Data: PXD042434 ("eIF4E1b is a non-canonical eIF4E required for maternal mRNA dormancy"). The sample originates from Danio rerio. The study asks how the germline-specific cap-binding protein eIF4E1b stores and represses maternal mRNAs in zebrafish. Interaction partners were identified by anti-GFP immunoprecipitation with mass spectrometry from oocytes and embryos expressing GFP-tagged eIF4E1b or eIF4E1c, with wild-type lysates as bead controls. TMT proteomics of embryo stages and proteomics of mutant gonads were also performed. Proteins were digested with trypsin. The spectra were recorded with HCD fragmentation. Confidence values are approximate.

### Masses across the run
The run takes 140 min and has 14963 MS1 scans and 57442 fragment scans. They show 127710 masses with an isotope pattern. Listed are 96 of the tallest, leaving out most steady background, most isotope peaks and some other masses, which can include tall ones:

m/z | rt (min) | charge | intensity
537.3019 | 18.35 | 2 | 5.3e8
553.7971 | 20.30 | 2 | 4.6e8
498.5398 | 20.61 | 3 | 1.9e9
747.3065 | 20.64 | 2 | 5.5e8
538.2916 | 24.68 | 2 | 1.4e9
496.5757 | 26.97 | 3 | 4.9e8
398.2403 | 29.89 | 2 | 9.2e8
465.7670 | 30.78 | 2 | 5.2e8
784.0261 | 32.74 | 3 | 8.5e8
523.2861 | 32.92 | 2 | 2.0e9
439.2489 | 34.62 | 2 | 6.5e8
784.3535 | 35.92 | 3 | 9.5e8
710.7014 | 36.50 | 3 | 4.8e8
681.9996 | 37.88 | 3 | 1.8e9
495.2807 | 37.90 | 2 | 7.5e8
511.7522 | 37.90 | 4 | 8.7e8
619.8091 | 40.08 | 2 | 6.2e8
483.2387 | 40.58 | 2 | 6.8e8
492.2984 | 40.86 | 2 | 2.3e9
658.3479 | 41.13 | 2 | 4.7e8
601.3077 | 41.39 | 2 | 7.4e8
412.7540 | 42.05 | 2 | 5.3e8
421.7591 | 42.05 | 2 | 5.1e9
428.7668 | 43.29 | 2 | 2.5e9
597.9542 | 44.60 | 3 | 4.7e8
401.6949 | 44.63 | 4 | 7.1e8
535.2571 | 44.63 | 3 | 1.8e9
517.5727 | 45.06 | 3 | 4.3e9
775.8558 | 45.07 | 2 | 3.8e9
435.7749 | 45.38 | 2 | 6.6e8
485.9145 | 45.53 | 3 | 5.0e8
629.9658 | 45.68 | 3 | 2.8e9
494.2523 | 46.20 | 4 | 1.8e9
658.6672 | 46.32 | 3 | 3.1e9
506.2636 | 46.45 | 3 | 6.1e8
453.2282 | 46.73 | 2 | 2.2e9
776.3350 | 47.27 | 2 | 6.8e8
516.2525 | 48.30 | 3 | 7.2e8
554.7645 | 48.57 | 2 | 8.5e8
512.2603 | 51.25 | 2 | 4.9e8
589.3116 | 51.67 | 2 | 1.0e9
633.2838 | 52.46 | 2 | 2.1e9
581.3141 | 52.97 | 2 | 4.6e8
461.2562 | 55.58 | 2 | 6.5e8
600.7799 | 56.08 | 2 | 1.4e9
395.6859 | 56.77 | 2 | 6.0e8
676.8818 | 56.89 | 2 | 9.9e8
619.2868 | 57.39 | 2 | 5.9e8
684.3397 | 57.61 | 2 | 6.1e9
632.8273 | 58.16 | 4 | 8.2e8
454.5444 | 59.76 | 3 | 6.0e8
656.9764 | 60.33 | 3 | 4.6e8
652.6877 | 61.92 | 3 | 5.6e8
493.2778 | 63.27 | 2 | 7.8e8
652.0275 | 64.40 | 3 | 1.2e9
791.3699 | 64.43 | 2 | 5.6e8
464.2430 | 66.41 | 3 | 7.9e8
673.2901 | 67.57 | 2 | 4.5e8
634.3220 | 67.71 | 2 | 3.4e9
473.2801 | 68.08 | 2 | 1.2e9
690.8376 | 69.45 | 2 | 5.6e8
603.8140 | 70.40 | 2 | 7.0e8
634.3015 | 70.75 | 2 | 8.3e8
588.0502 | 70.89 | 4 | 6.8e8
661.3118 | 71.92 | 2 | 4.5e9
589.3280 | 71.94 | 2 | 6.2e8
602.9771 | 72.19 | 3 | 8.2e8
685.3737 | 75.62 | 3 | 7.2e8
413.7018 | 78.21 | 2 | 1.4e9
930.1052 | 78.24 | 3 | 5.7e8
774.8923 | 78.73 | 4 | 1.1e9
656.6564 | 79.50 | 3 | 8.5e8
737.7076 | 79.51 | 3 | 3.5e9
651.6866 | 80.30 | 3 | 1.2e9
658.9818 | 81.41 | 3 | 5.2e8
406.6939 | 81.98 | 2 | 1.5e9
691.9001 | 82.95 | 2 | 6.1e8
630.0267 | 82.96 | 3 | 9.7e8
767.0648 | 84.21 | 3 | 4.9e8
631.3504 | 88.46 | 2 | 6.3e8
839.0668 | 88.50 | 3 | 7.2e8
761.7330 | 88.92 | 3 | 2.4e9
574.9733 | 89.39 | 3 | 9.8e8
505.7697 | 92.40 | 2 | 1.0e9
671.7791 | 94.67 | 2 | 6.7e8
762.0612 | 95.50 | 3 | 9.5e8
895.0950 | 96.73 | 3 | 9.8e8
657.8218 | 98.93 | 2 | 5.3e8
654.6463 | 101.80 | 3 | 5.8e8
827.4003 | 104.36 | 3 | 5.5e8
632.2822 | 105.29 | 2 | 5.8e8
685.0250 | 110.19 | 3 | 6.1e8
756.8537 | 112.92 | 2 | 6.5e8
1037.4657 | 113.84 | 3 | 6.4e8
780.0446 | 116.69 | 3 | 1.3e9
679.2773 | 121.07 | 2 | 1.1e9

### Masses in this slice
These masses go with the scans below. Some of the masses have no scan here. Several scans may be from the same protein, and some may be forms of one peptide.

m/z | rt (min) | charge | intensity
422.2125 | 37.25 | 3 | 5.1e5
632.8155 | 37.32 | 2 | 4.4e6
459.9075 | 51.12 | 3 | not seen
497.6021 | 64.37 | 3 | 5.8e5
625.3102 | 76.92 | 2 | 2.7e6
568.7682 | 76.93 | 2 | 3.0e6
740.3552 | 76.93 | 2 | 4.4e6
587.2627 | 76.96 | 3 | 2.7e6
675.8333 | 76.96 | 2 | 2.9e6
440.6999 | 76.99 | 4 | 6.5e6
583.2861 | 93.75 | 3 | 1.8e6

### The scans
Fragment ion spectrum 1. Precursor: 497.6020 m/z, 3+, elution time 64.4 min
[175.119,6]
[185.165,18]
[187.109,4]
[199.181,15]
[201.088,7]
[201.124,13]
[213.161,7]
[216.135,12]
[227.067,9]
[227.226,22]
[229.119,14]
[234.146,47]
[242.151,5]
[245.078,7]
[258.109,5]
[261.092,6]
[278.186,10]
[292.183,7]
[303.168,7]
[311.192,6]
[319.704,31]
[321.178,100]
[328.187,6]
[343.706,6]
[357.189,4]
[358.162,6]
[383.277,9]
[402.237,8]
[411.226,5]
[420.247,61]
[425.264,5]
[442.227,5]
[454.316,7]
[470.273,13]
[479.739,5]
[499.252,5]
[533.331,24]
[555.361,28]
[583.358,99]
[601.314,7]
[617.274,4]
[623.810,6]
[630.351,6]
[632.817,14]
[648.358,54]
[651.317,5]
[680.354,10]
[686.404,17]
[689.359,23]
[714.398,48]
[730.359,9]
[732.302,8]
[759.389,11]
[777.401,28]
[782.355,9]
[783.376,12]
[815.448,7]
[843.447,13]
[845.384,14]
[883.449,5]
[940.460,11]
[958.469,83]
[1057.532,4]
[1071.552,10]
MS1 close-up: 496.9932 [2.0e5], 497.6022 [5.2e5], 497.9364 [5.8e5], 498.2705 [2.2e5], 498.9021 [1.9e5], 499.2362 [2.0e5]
Assignments: 185.165 = int. LV-28; 187.109 = int. VS; 199.181 = a2; 201.088 = int. AE; 201.124 = int. DL-28; 213.161 = int. LV; 216.135 = y2-18; 227.067 = int. ED-18; 229.119 = int. DL; 234.146 = y2; 245.078 = int. ED; 261.092 = int. EM; 292.183 = b5^2; 303.168 = y3-18; 321.178 = y3; 328.187 = int. DLV; 357.189 = int. RAE; 358.162 = int. EDL; 383.277 = b3; 402.237 = y4-18; 420.247 = y4; 454.316 = b4; 470.273 = int. LRAE; 479.739 = b8^2; 533.331 = y5; 555.361 = a5; 583.358 = b5; 623.810 = y11-18^2; 630.351 = y6-18; 632.817 = y11^2; 648.358 = y6; 680.354 = y12-18^2; 686.404 = a6; 689.359 = y12^2; 714.398 = b6; 759.389 = y7-18; 777.401 = y7; 815.448 = a7; 843.447 = b7; 940.460 = b8-18; 958.469 = b8; 1071.552 = b9
Candidate sequences: {"LLRAEMEDLVSSK": "99%"}
Source protein: Myosin-9 isoform X1 (myh9b, A0AC58J082)

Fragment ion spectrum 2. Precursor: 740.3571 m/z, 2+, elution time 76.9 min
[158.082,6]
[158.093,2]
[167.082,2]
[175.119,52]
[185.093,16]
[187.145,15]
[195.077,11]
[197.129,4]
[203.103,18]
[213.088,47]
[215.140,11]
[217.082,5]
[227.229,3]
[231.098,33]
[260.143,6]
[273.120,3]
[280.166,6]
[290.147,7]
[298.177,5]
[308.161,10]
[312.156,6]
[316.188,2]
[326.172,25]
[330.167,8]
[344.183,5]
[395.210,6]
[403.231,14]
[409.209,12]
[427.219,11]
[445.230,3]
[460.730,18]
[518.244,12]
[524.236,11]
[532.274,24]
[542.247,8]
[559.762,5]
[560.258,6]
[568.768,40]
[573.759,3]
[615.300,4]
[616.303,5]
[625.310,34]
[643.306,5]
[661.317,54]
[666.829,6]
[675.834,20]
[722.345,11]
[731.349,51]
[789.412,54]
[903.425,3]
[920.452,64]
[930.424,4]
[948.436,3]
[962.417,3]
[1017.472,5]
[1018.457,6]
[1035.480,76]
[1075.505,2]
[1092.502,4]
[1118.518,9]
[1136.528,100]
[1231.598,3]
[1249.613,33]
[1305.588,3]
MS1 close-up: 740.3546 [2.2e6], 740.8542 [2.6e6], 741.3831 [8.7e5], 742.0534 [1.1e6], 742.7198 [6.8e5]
Assignments: 158.093 = y1-17; 175.119 = y1; 187.145 = int. TL-28; 197.129 = int. TL-18; 203.103 = a2; 213.088 = b2-18; 215.140 = int. TL; 217.082 = int. TD; 231.098 = b2; 260.143 = int. MK; 273.120 = y2-17; 290.147 = y2; 312.156 = int. LTD-18; 316.188 = a3; 326.172 = b3-18; 330.167 = int. LTD; 344.183 = b3; 395.210 = y6^2; 403.231 = y3; 427.219 = b4-18; 445.230 = b4; 460.730 = y7^2; 518.244 = y8^2; 532.274 = y4; 542.247 = b5-18; 559.762 = y9-18^2; 560.258 = b5; 568.768 = y9^2; 616.303 = y10-18^2; 625.310 = y10^2; 643.306 = y5-18; 661.317 = y5; 666.829 = y11-18^2; 675.834 = y11^2; 731.349 = precursor-18^2; 789.412 = y6; 903.425 = y7-17; 920.452 = y7; 930.424 = b8-18; 948.436 = b8; 1017.472 = y8-18; 1018.457 = y8-17; 1035.480 = y8; 1118.518 = y9-18; 1136.528 = y9; 1231.598 = y10-18; 1249.613 = y10; 1305.588 = b11
Candidate sequences: {"ETLTDMKEELDR": "99%"}
Source protein: Myosin-9 isoform X1 (myh9b, A0AC58J082)

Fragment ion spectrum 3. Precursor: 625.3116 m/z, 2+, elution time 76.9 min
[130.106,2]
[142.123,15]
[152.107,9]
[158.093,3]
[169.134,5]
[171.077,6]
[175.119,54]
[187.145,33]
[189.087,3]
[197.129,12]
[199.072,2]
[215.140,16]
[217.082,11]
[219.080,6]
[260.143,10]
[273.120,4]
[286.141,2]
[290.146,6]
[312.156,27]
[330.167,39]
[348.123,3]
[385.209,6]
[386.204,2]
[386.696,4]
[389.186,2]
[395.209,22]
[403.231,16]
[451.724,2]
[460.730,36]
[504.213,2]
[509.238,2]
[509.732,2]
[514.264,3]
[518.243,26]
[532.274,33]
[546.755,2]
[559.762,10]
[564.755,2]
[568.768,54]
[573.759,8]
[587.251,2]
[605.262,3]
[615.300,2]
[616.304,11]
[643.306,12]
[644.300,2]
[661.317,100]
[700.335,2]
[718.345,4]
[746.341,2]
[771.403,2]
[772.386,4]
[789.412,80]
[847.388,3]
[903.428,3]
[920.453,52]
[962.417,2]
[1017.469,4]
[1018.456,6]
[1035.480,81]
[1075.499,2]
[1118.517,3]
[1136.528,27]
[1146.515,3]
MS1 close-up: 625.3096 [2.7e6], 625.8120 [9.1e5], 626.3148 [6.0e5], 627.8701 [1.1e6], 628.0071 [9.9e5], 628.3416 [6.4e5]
Against scan 2, this peptide measures about 230.09 Da lighter. The two peak together, so the shorter may have broken off the longer in the ion source. Recurring here: that scan's y6, y6^2, y7, y7^2, y8, y8^2, y9 and y9^2. Moved by the same mass: that scan's b4 to 215.140 (b2 here), b5 to 330.167 (b3 here), b8 to 718.345 (b6 here), b11 to 1075.499 (b9 here).
Assignments: 158.093 = y1-17; 175.119 = y1; 187.145 = a2; 189.087 = int. TD-28; 197.129 = b2-18; 199.072 = int. TD-18; 215.140 = b2; 217.082 = int. TD; 260.143 = int. MK; 273.120 = y2-17; 290.146 = y2; 312.156 = b3-18; 330.167 = b3; 348.123 = int. TDM; 386.204 = y3-17; 386.696 = y6-17^2; 389.186 = int. MKE; 395.209 = y6^2; 403.231 = y3; 451.724 = y7-18^2; 460.730 = y7^2; 504.213 = int. DMKE; 509.238 = y8-18^2; 509.732 = y8-17^2; 514.264 = y4-18; 518.243 = y8^2; 532.274 = y4; 559.762 = y9-18^2; 568.768 = y9^2; 616.304 = precursor-18^2; 643.306 = y5-18; 661.317 = y5; 700.335 = b6-18; 718.345 = b6; 771.403 = y6-18; 772.386 = y6-17; 789.412 = y6; 847.388 = b7; 903.428 = y7-17; 920.453 = y7; 1017.469 = y8-18; 1018.456 = y8-17; 1035.480 = y8; 1075.499 = b9; 1118.517 = y9-18; 1136.528 = y9
Candidate sequences: {"LTDMKEELDR": "99%"}
Source protein: Myosin-9 isoform X1 (myh9b, A0AC58J082)

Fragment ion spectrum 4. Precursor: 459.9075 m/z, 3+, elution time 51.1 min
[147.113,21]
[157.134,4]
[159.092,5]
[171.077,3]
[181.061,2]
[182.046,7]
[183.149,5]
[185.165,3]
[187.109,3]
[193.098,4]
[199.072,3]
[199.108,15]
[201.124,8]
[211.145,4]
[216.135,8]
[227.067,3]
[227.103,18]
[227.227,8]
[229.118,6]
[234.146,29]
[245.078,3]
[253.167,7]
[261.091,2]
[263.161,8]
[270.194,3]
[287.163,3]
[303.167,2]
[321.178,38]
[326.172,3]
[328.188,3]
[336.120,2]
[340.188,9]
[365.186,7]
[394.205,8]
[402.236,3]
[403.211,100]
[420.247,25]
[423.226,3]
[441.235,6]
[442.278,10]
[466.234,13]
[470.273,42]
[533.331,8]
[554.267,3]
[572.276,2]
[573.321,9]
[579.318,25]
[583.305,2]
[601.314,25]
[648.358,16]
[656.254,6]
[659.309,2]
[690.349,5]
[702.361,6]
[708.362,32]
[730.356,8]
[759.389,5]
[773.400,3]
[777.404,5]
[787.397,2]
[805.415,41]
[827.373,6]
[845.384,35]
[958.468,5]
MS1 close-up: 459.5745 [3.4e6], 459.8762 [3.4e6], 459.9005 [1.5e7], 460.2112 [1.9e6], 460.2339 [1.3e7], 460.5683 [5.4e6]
Relative to scan 1, this peptide measures about 113.08 Da lighter. The peaks in common include that scan's y2, y3, y4, y5, y6 and y7. Moved by the same mass: that scan's b3 to 270.194 (b2 here), b5 to 470.273 (b4 here), b6 to 601.314 (b5 here), b7 to 730.356 (b6 here), b8 to 845.384 (b7 here).
Assignments: 147.113 = y1; 187.109 = int. VS; 201.124 = int. DL-28; 216.135 = y2-18; 227.067 = int. ED-18; 229.118 = int. DL; 234.146 = y2; 245.078 = int. ED; 253.167 = b2-17; 261.091 = int. EM; 270.194 = b2; 303.167 = y3-18; 321.178 = y3; 328.188 = int. DLV; 402.236 = y4-18; 420.247 = y4; 442.278 = a4; 470.273 = b4; 533.331 = y5; 573.321 = a5; 583.305 = b5-18; 601.314 = b5; 648.358 = y6; 702.361 = a6; 730.356 = b6; 759.389 = y7-18; 777.404 = y7; 827.373 = b7-18; 845.384 = b7; 958.468 = b8
Candidate sequences: {"LRAEMEDLVSSK": "99%"}
Source protein: Myosin-9 isoform X1 (myh9b, A0AC58J082)

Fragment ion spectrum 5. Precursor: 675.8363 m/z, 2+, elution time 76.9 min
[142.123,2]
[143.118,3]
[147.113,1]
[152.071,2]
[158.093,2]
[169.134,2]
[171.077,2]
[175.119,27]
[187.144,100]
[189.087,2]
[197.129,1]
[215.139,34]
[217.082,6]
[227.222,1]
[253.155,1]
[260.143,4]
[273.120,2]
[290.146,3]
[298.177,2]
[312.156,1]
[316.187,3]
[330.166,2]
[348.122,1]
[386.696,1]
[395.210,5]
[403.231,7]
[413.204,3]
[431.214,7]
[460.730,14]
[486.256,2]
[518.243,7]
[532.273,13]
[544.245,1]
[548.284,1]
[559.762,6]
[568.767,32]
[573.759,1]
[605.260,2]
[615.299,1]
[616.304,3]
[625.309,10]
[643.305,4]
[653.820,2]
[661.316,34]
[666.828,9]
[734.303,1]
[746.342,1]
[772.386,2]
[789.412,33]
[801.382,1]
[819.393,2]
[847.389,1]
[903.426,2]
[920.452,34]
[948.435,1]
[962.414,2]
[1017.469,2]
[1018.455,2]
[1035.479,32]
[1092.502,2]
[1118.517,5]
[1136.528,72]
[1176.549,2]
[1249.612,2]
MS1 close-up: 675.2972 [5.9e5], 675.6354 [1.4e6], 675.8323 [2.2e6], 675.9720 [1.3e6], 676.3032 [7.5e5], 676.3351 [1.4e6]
Against scan 3, this peptide measures about 101.05 Da heavier. The peaks in common include scan 3's y6, y6^2, y7, y7^2, y8, y8^2, y9 and y9^2. Shifted by that mass: that scan's b2 to 316.187 (b3 here), b3 to 431.214 (b4 here), b6 to 819.393 (b7 here), b7 to 948.435 (b8 here), b9 to 1176.549 (b10 here).
Assignments: 158.093 = y1-17; 175.119 = y1; 187.144 = a2; 189.087 = int. TD-28; 197.129 = b2-18; 215.139 = b2; 217.082 = int. TD; 260.143 = int. MK; 273.120 = y2-17; 290.146 = y2; 298.177 = b3-18; 312.156 = int. LTD-18; 316.187 = b3; 330.166 = int. LTD; 348.122 = int. TDM; 386.696 = y6-17^2; 395.210 = y6^2; 403.231 = y3; 413.204 = b4-18; 431.214 = b4; 460.730 = y7^2; 518.243 = y8^2; 532.273 = y4; 544.245 = b5-18; 559.762 = y9-18^2; 568.767 = y9^2; 616.304 = y10-18^2; 625.309 = y10^2; 643.305 = y5-18; 661.316 = y5; 666.828 = precursor-18^2; 772.386 = y6-17; 789.412 = y6; 801.382 = b7-18; 819.393 = b7; 903.426 = y7-17; 920.452 = y7; 948.435 = b8; 1017.469 = y8-18; 1018.455 = y8-17; 1035.479 = y8; 1118.517 = y9-18; 1136.528 = y9; 1176.549 = b10; 1249.612 = y10
Candidate sequences: {"TLTDMKEELDR": "99%"}
Source protein: Myosin-9 isoform X1 (myh9b, A0AC58J082)

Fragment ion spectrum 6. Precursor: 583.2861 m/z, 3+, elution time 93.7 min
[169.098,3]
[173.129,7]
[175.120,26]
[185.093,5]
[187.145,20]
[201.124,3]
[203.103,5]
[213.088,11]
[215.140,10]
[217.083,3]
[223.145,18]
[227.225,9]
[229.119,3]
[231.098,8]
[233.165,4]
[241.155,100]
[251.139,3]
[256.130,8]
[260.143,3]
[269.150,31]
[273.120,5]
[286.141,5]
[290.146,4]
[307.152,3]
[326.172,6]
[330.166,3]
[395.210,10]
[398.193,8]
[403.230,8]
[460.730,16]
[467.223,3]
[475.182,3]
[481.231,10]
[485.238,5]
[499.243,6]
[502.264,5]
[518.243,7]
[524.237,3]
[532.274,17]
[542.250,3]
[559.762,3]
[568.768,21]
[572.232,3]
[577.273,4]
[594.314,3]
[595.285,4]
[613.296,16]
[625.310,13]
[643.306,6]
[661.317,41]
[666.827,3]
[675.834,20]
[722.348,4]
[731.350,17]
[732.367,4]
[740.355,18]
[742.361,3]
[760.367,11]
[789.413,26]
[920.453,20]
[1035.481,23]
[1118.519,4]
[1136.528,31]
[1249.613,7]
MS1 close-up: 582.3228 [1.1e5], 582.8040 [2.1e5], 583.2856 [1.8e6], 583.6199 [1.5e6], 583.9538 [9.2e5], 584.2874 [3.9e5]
Relative to scan 2, this peptide measures about 268.14 Da heavier. The peaks in common include scan 2's y7^2, y8, y8^2, y9, y9^2, y10, y10^2 and y11^2. Moved by the same mass: scan 2's b2 to 499.243 (b4 here).
Assignments: 175.120 = y1; 187.145 = int. TL-28; 201.124 = int. LD-28; 203.103 = int. ET-28; 213.088 = int. ET-18; 215.140 = int. TL; 217.083 = int. TD; 229.119 = int. LD; 231.098 = int. ET; 241.155 = a2; 251.139 = b2-18; 260.143 = int. MK; 269.150 = b2; 273.120 = y2-17; 290.146 = y2; 330.166 = int. LTD; 395.210 = y6^2; 398.193 = b3; 403.230 = y3; 460.730 = y7^2; 481.231 = b4-18; 499.243 = b4; 518.243 = y8^2; 532.274 = y4; 559.762 = y9-18^2; 568.768 = y9^2; 594.314 = b5-18; 625.310 = y10^2; 643.306 = y5-18; 661.317 = y5; 666.827 = y11-18^2; 675.834 = y11^2; 731.350 = y12-18^2; 740.355 = y12^2; 789.413 = y6; 920.453 = y7; 1035.481 = y8; 1118.519 = y9-18; 1136.528 = y9; 1249.613 = y10
Candidate sequences: {"[Delta:H(2)C(2)]-ELETLTDMKEELDR": "85%"}
Source protein: Myosin-9 isoform X1 (myh9b, A0AC58J082)

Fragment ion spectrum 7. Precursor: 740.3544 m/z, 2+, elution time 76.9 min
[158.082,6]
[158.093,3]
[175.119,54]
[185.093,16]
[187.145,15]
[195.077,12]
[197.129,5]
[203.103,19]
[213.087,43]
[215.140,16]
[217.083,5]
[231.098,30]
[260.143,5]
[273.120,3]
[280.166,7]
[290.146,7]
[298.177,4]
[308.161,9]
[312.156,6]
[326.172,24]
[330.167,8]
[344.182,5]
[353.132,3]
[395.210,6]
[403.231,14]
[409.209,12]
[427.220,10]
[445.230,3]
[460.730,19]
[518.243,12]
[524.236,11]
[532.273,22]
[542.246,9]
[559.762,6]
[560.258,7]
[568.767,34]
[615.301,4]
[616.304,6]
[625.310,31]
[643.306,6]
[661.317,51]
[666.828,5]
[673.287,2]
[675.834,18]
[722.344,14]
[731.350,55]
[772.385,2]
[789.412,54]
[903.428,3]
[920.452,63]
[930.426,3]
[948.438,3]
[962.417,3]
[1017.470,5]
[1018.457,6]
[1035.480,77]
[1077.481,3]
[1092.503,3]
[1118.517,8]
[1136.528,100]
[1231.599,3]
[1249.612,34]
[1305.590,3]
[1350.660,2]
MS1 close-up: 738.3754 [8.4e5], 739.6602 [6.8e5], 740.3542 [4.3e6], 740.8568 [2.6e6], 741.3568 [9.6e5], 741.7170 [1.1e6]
The same precursor as scan 2 and at about the same time. The peaks in common include scan 2's y7^2, y8, y8^2, y9, y9^2, y10, y10^2 and y11^2.
Assignments: 158.093 = y1-17; 175.119 = y1; 187.145 = int. TL-28; 197.129 = int. TL-18; 203.103 = a2; 213.087 = b2-18; 215.140 = int. TL; 217.083 = int. TD; 231.098 = b2; 260.143 = int. MK; 273.120 = y2-17; 290.146 = y2; 312.156 = int. LTD-18; 326.172 = b3-18; 330.167 = int. LTD; 344.182 = b3; 395.210 = y6^2; 403.231 = y3; 427.220 = b4-18; 445.230 = b4; 460.730 = y7^2; 518.243 = y8^2; 532.273 = y4; 542.246 = b5-18; 559.762 = y9-18^2; 560.258 = b5; 568.767 = y9^2; 616.304 = y10-18^2; 625.310 = y10^2; 643.306 = y5-18; 661.317 = y5; 666.828 = y11-18^2; 673.287 = b6-18; 675.834 = y11^2; 731.350 = precursor-18^2; 772.385 = y6-17; 789.412 = y6; 903.428 = y7-17; 920.452 = y7; 930.426 = b8-18; 948.438 = b8; 1017.470 = y8-18; 1018.457 = y8-17; 1035.480 = y8; 1077.481 = b9; 1118.517 = y9-18; 1136.528 = y9; 1231.599 = y10-18; 1249.612 = y10; 1305.590 = b11; 1350.660 = y11
Candidate sequences: {"ETLTDMKEELDR": "99%"}
Source protein: Myosin-9 isoform X1 (myh9b, A0AC58J082)

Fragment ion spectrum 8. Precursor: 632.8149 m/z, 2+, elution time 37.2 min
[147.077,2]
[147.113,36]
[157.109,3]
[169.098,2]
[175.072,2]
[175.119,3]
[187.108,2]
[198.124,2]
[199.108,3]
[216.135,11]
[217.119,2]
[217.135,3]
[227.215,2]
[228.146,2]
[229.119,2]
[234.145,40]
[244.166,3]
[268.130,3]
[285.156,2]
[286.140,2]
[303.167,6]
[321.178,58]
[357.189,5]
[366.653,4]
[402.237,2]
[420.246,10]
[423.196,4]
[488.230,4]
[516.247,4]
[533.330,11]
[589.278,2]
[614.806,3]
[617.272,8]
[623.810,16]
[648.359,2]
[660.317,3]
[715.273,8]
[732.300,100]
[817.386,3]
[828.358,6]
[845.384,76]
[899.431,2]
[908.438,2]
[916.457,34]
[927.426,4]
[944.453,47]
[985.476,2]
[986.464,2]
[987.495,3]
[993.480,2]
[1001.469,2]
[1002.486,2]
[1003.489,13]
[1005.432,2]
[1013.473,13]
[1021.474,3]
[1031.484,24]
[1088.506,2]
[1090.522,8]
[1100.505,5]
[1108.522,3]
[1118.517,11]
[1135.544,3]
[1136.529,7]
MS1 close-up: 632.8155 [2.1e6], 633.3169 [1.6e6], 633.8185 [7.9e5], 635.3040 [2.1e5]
Against scan 4, this peptide measures about 113.09 Da lighter. Recurring here: scan 4's y1, y2, y3, y4, y5 and y6. Shifted by that mass: scan 4's b4 to 357.189 (b3 here), b5 to 488.230 (b4 here), b6 to 617.272 (b5 here), b7 to 732.300 (b6 here), b8 to 845.384 (b7 here).
Assignments: 147.077 = int. SS-28; 147.113 = y1; 169.098 = int. VS-18; 175.072 = int. SS; 187.108 = int. VS; 216.135 = y2-18; 217.119 = y2-17; 228.146 = b2; 229.119 = int. DL; 234.145 = y2; 303.167 = y3-18; 321.178 = y3; 357.189 = b3; 366.653 = b6^2; 402.237 = y4-18; 420.246 = y4; 423.196 = b7^2; 488.230 = b4; 516.247 = b9^2; 533.330 = y5; 589.278 = a5; 617.272 = b5; 623.810 = precursor-18^2; 648.359 = y6; 715.273 = b6-17; 732.300 = b6; 817.386 = a7; 828.358 = b7-17; 845.384 = b7; 908.438 = y8; 916.457 = a8; 927.426 = b8-17; 944.453 = b8; 1003.489 = a9; 1013.473 = b9-18; 1031.484 = b9; 1090.522 = a10; 1100.505 = b10-18; 1108.522 = y10; 1118.517 = b10
Candidate sequences: {"RAEMEDLVSSK": "99%"}
Source protein: Myosin-9 isoform X1 (myh9b, A0AC58J082)

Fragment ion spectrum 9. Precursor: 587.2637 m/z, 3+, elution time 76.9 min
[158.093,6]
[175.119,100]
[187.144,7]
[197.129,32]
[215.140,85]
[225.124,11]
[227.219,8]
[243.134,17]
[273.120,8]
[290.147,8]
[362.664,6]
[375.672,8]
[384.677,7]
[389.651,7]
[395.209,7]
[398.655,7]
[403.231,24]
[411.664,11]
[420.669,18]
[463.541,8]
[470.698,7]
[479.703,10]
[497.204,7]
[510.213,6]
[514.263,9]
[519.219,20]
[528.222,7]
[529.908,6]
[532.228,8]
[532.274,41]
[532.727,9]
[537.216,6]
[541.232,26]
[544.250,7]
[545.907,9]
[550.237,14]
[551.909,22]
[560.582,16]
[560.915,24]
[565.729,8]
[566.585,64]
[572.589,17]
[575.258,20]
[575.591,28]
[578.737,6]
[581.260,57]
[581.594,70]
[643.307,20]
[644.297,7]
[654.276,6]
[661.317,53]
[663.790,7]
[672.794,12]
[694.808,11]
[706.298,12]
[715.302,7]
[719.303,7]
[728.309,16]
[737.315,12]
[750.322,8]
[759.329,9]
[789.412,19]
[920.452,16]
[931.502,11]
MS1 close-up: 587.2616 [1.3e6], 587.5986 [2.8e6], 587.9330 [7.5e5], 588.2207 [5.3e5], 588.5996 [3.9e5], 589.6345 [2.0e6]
Against scan 6, the neutral mass is about 11.93 Da heavier. Shared peaks include that scan's y1, y2, y3, y4, y5, y6, y6^2 and y7.
Assignments: 158.093 = y1-17; 175.119 = y1; 215.140 = a2; 225.124 = b2-18; 243.134 = b2; 273.120 = y2-17; 290.147 = y2; 395.209 = y6^2; 403.231 = y3; 463.541 = y11^3; 514.263 = y4-18; 532.274 = y4; 537.216 = y8^2; 541.232 = b9-18^2; 544.250 = y13^3; 550.237 = b9^2; 578.737 = y9-18^2; 581.260 = precursor-18^3; 581.594 = precursor-17^3; 643.307 = y5-18; 661.317 = y5; 694.808 = y11^2; 750.322 = y12-18^2; 759.329 = y12^2; 789.412 = y6; 920.452 = y7
Candidate sequences: {"ELETLTDMKEELDR plus a calcium ion in place of two protons (+37.947 Da), site not determined": "90%"}
Source protein: Myosin-9 isoform X1 (myh9b, A0AC58J082)

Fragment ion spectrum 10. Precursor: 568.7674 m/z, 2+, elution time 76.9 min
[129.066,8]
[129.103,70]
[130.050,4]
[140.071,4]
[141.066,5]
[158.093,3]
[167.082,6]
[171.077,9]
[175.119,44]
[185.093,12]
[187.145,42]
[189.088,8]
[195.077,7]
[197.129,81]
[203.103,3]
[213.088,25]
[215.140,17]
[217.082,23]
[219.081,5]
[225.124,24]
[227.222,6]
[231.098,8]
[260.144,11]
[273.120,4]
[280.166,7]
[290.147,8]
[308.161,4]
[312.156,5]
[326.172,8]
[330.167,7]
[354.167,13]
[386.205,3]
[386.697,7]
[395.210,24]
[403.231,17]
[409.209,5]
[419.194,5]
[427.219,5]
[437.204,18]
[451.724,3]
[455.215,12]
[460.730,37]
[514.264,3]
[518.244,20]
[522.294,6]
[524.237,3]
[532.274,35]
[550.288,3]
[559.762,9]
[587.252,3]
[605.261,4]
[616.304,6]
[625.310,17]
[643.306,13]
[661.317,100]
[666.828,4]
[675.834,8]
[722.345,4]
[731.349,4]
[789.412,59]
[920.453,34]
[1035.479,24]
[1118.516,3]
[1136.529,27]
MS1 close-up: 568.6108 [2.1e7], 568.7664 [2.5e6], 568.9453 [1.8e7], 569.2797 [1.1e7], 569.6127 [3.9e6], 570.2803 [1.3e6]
Compared with scan 3, this peptide measures about 113.09 Da lighter. The two peak together, so the shorter may have broken off the longer in the ion source. Recurring here: that scan's y4, y5, y6, y6^2, y7, y7^2, y8 and y8^2. Moved by the same mass: scan 3's b3 to 217.082 (b2 here), b6 to 605.261 (b5 here).
Assignments: 158.093 = y1-17; 175.119 = y1; 189.088 = a2; 217.082 = b2; 260.144 = int. MK; 273.120 = y2-17; 290.147 = y2; 386.205 = y3-17; 386.697 = y6-17^2; 395.210 = y6^2; 403.231 = y3; 451.724 = y7-18^2; 460.730 = y7^2; 514.264 = y4-18; 518.244 = y8^2; 532.274 = y4; 559.762 = precursor-18^2; 587.252 = b5-18; 605.261 = b5; 643.306 = y5-18; 661.317 = y5; 789.412 = y6; 920.453 = y7; 1035.479 = y8; 1136.529 = precursor
Candidate sequences: {"TDMKEELDR": "99%"}
Source protein: Myosin-9 isoform X1 (myh9b, A0AC58J082)

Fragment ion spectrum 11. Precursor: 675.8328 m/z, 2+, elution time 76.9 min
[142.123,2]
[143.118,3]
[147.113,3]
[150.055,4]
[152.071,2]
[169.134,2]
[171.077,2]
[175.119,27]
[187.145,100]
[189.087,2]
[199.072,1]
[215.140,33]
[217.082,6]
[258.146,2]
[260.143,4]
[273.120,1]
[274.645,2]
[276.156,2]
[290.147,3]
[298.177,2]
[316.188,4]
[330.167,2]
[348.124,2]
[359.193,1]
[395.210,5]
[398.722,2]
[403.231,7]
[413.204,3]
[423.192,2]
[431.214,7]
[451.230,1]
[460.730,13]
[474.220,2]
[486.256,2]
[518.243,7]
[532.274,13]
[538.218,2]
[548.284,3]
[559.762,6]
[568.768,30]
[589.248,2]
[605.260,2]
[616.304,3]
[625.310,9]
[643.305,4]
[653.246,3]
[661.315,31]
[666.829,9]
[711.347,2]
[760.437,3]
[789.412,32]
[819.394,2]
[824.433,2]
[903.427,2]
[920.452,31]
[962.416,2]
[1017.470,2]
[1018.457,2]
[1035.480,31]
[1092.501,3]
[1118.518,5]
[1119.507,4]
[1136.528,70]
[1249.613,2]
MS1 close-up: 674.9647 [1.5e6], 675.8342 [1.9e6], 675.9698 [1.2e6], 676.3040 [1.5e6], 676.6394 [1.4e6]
The same precursor as scan 5 and at about the same time. Recurring here: scan 5's y7, y7^2, y8, y8^2, y9, y9^2, y10 and y10^2.
Assignments: 175.119 = y1; 187.145 = a2; 189.087 = int. TD-28; 199.072 = int. TD-18; 215.140 = b2; 217.082 = int. TD; 258.146 = int. KE; 260.143 = int. MK; 273.120 = y2-17; 290.147 = y2; 298.177 = b3-18; 316.188 = b3; 330.167 = int. LTD; 348.124 = int. TDM; 395.210 = y6^2; 403.231 = y3; 413.204 = b4-18; 431.214 = b4; 460.730 = y7^2; 518.243 = y8^2; 532.274 = y4; 559.762 = y9-18^2; 568.768 = y9^2; 616.304 = y10-18^2; 625.310 = y10^2; 643.305 = y5-18; 661.315 = y5; 666.829 = precursor-18^2; 789.412 = y6; 819.394 = b7; 903.427 = y7-17; 920.452 = y7; 1017.470 = y8-18; 1018.457 = y8-17; 1035.480 = y8; 1118.518 = y9-18; 1119.507 = y9-17; 1136.528 = y9; 1249.613 = y10
Candidate sequences: {"TLTDMKEELDR": "99%"}
Source protein: Myosin-9 isoform X1 (myh9b, A0AC58J082)

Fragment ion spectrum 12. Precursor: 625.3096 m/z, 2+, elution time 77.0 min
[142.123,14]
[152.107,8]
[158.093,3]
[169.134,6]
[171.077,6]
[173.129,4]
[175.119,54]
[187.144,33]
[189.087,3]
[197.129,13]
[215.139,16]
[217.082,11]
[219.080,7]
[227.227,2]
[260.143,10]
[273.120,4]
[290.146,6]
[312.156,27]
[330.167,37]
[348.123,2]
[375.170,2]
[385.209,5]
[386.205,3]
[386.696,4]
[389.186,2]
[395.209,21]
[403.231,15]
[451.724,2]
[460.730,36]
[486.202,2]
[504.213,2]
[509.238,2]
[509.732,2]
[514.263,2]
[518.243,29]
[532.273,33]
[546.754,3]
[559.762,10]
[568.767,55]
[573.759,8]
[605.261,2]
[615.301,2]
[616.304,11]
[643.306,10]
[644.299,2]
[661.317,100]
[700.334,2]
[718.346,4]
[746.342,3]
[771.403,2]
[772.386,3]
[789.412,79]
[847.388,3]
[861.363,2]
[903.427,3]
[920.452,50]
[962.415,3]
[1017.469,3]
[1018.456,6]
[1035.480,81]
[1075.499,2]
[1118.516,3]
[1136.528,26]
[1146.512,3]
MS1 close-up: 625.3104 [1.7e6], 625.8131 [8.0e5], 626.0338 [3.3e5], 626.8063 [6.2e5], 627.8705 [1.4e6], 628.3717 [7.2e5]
Same precursor as scan 3 and at about the same time. The peaks in common include that scan's y6, y6^2, y7, y7^2, y8, y8^2, y9 and y9^2.
Assignments: 158.093 = y1-17; 175.119 = y1; 187.144 = a2; 189.087 = int. TD-28; 197.129 = b2-18; 215.139 = b2; 217.082 = int. TD; 260.143 = int. MK; 273.120 = y2-17; 290.146 = y2; 312.156 = b3-18; 330.167 = b3; 348.123 = int. TDM; 375.170 = int. DMK; 386.205 = y3-17; 386.696 = y6-17^2; 389.186 = int. MKE; 395.209 = y6^2; 403.231 = y3; 451.724 = y7-18^2; 460.730 = y7^2; 504.213 = int. DMKE; 509.238 = y8-18^2; 509.732 = y8-17^2; 514.263 = y4-18; 518.243 = y8^2; 532.273 = y4; 559.762 = y9-18^2; 568.767 = y9^2; 616.304 = precursor-18^2; 643.306 = y5-18; 661.317 = y5; 700.334 = b6-18; 718.346 = b6; 771.403 = y6-18; 772.386 = y6-17; 789.412 = y6; 847.388 = b7; 903.427 = y7-17; 920.452 = y7; 1017.469 = y8-18; 1018.456 = y8-17; 1035.480 = y8; 1075.499 = b9; 1118.516 = y9-18; 1136.528 = y9
Candidate sequences: {"LTDMKEELDR": "99%"}
Source protein: Myosin-9 isoform X1 (myh9b, A0AC58J082)

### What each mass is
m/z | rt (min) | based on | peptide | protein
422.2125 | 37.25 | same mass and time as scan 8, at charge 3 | RAEMEDLVSSK | myh9b
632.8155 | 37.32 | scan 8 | RAEMEDLVSSK | myh9b
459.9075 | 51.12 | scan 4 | LRAEMEDLVSSK | myh9b
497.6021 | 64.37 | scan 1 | LLRAEMEDLVSSK | myh9b
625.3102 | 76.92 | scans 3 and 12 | LTDMKEELDR | myh9b
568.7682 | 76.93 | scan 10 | TDMKEELDR | myh9b
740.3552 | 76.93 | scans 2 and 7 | ETLTDMKEELDR | myh9b
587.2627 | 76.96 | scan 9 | ELETLTDMKEELDR + a calcium ion in place of two protons (+37.947 Da) (site open) | myh9b
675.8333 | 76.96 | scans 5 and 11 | TLTDMKEELDR | myh9b
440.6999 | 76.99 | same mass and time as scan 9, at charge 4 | ELETLTDMKEELDR plus a calcium ion in place of two protons (+37.947 Da), site not determined | myh9b
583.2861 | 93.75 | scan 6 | [Delta:H(2)C(2)]-ELETLTDMKEELDR | myh9b

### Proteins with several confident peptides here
- Scans 1, 2, 3, 4, 5, 6, 7, 8, 9, 10, 11 and 12: 8 peptides of Myosin-9 isoform X1 (myh9b, A0AC58J082). These scans cover residues 1487-1500 and 1504-1516 of its 1960 residues.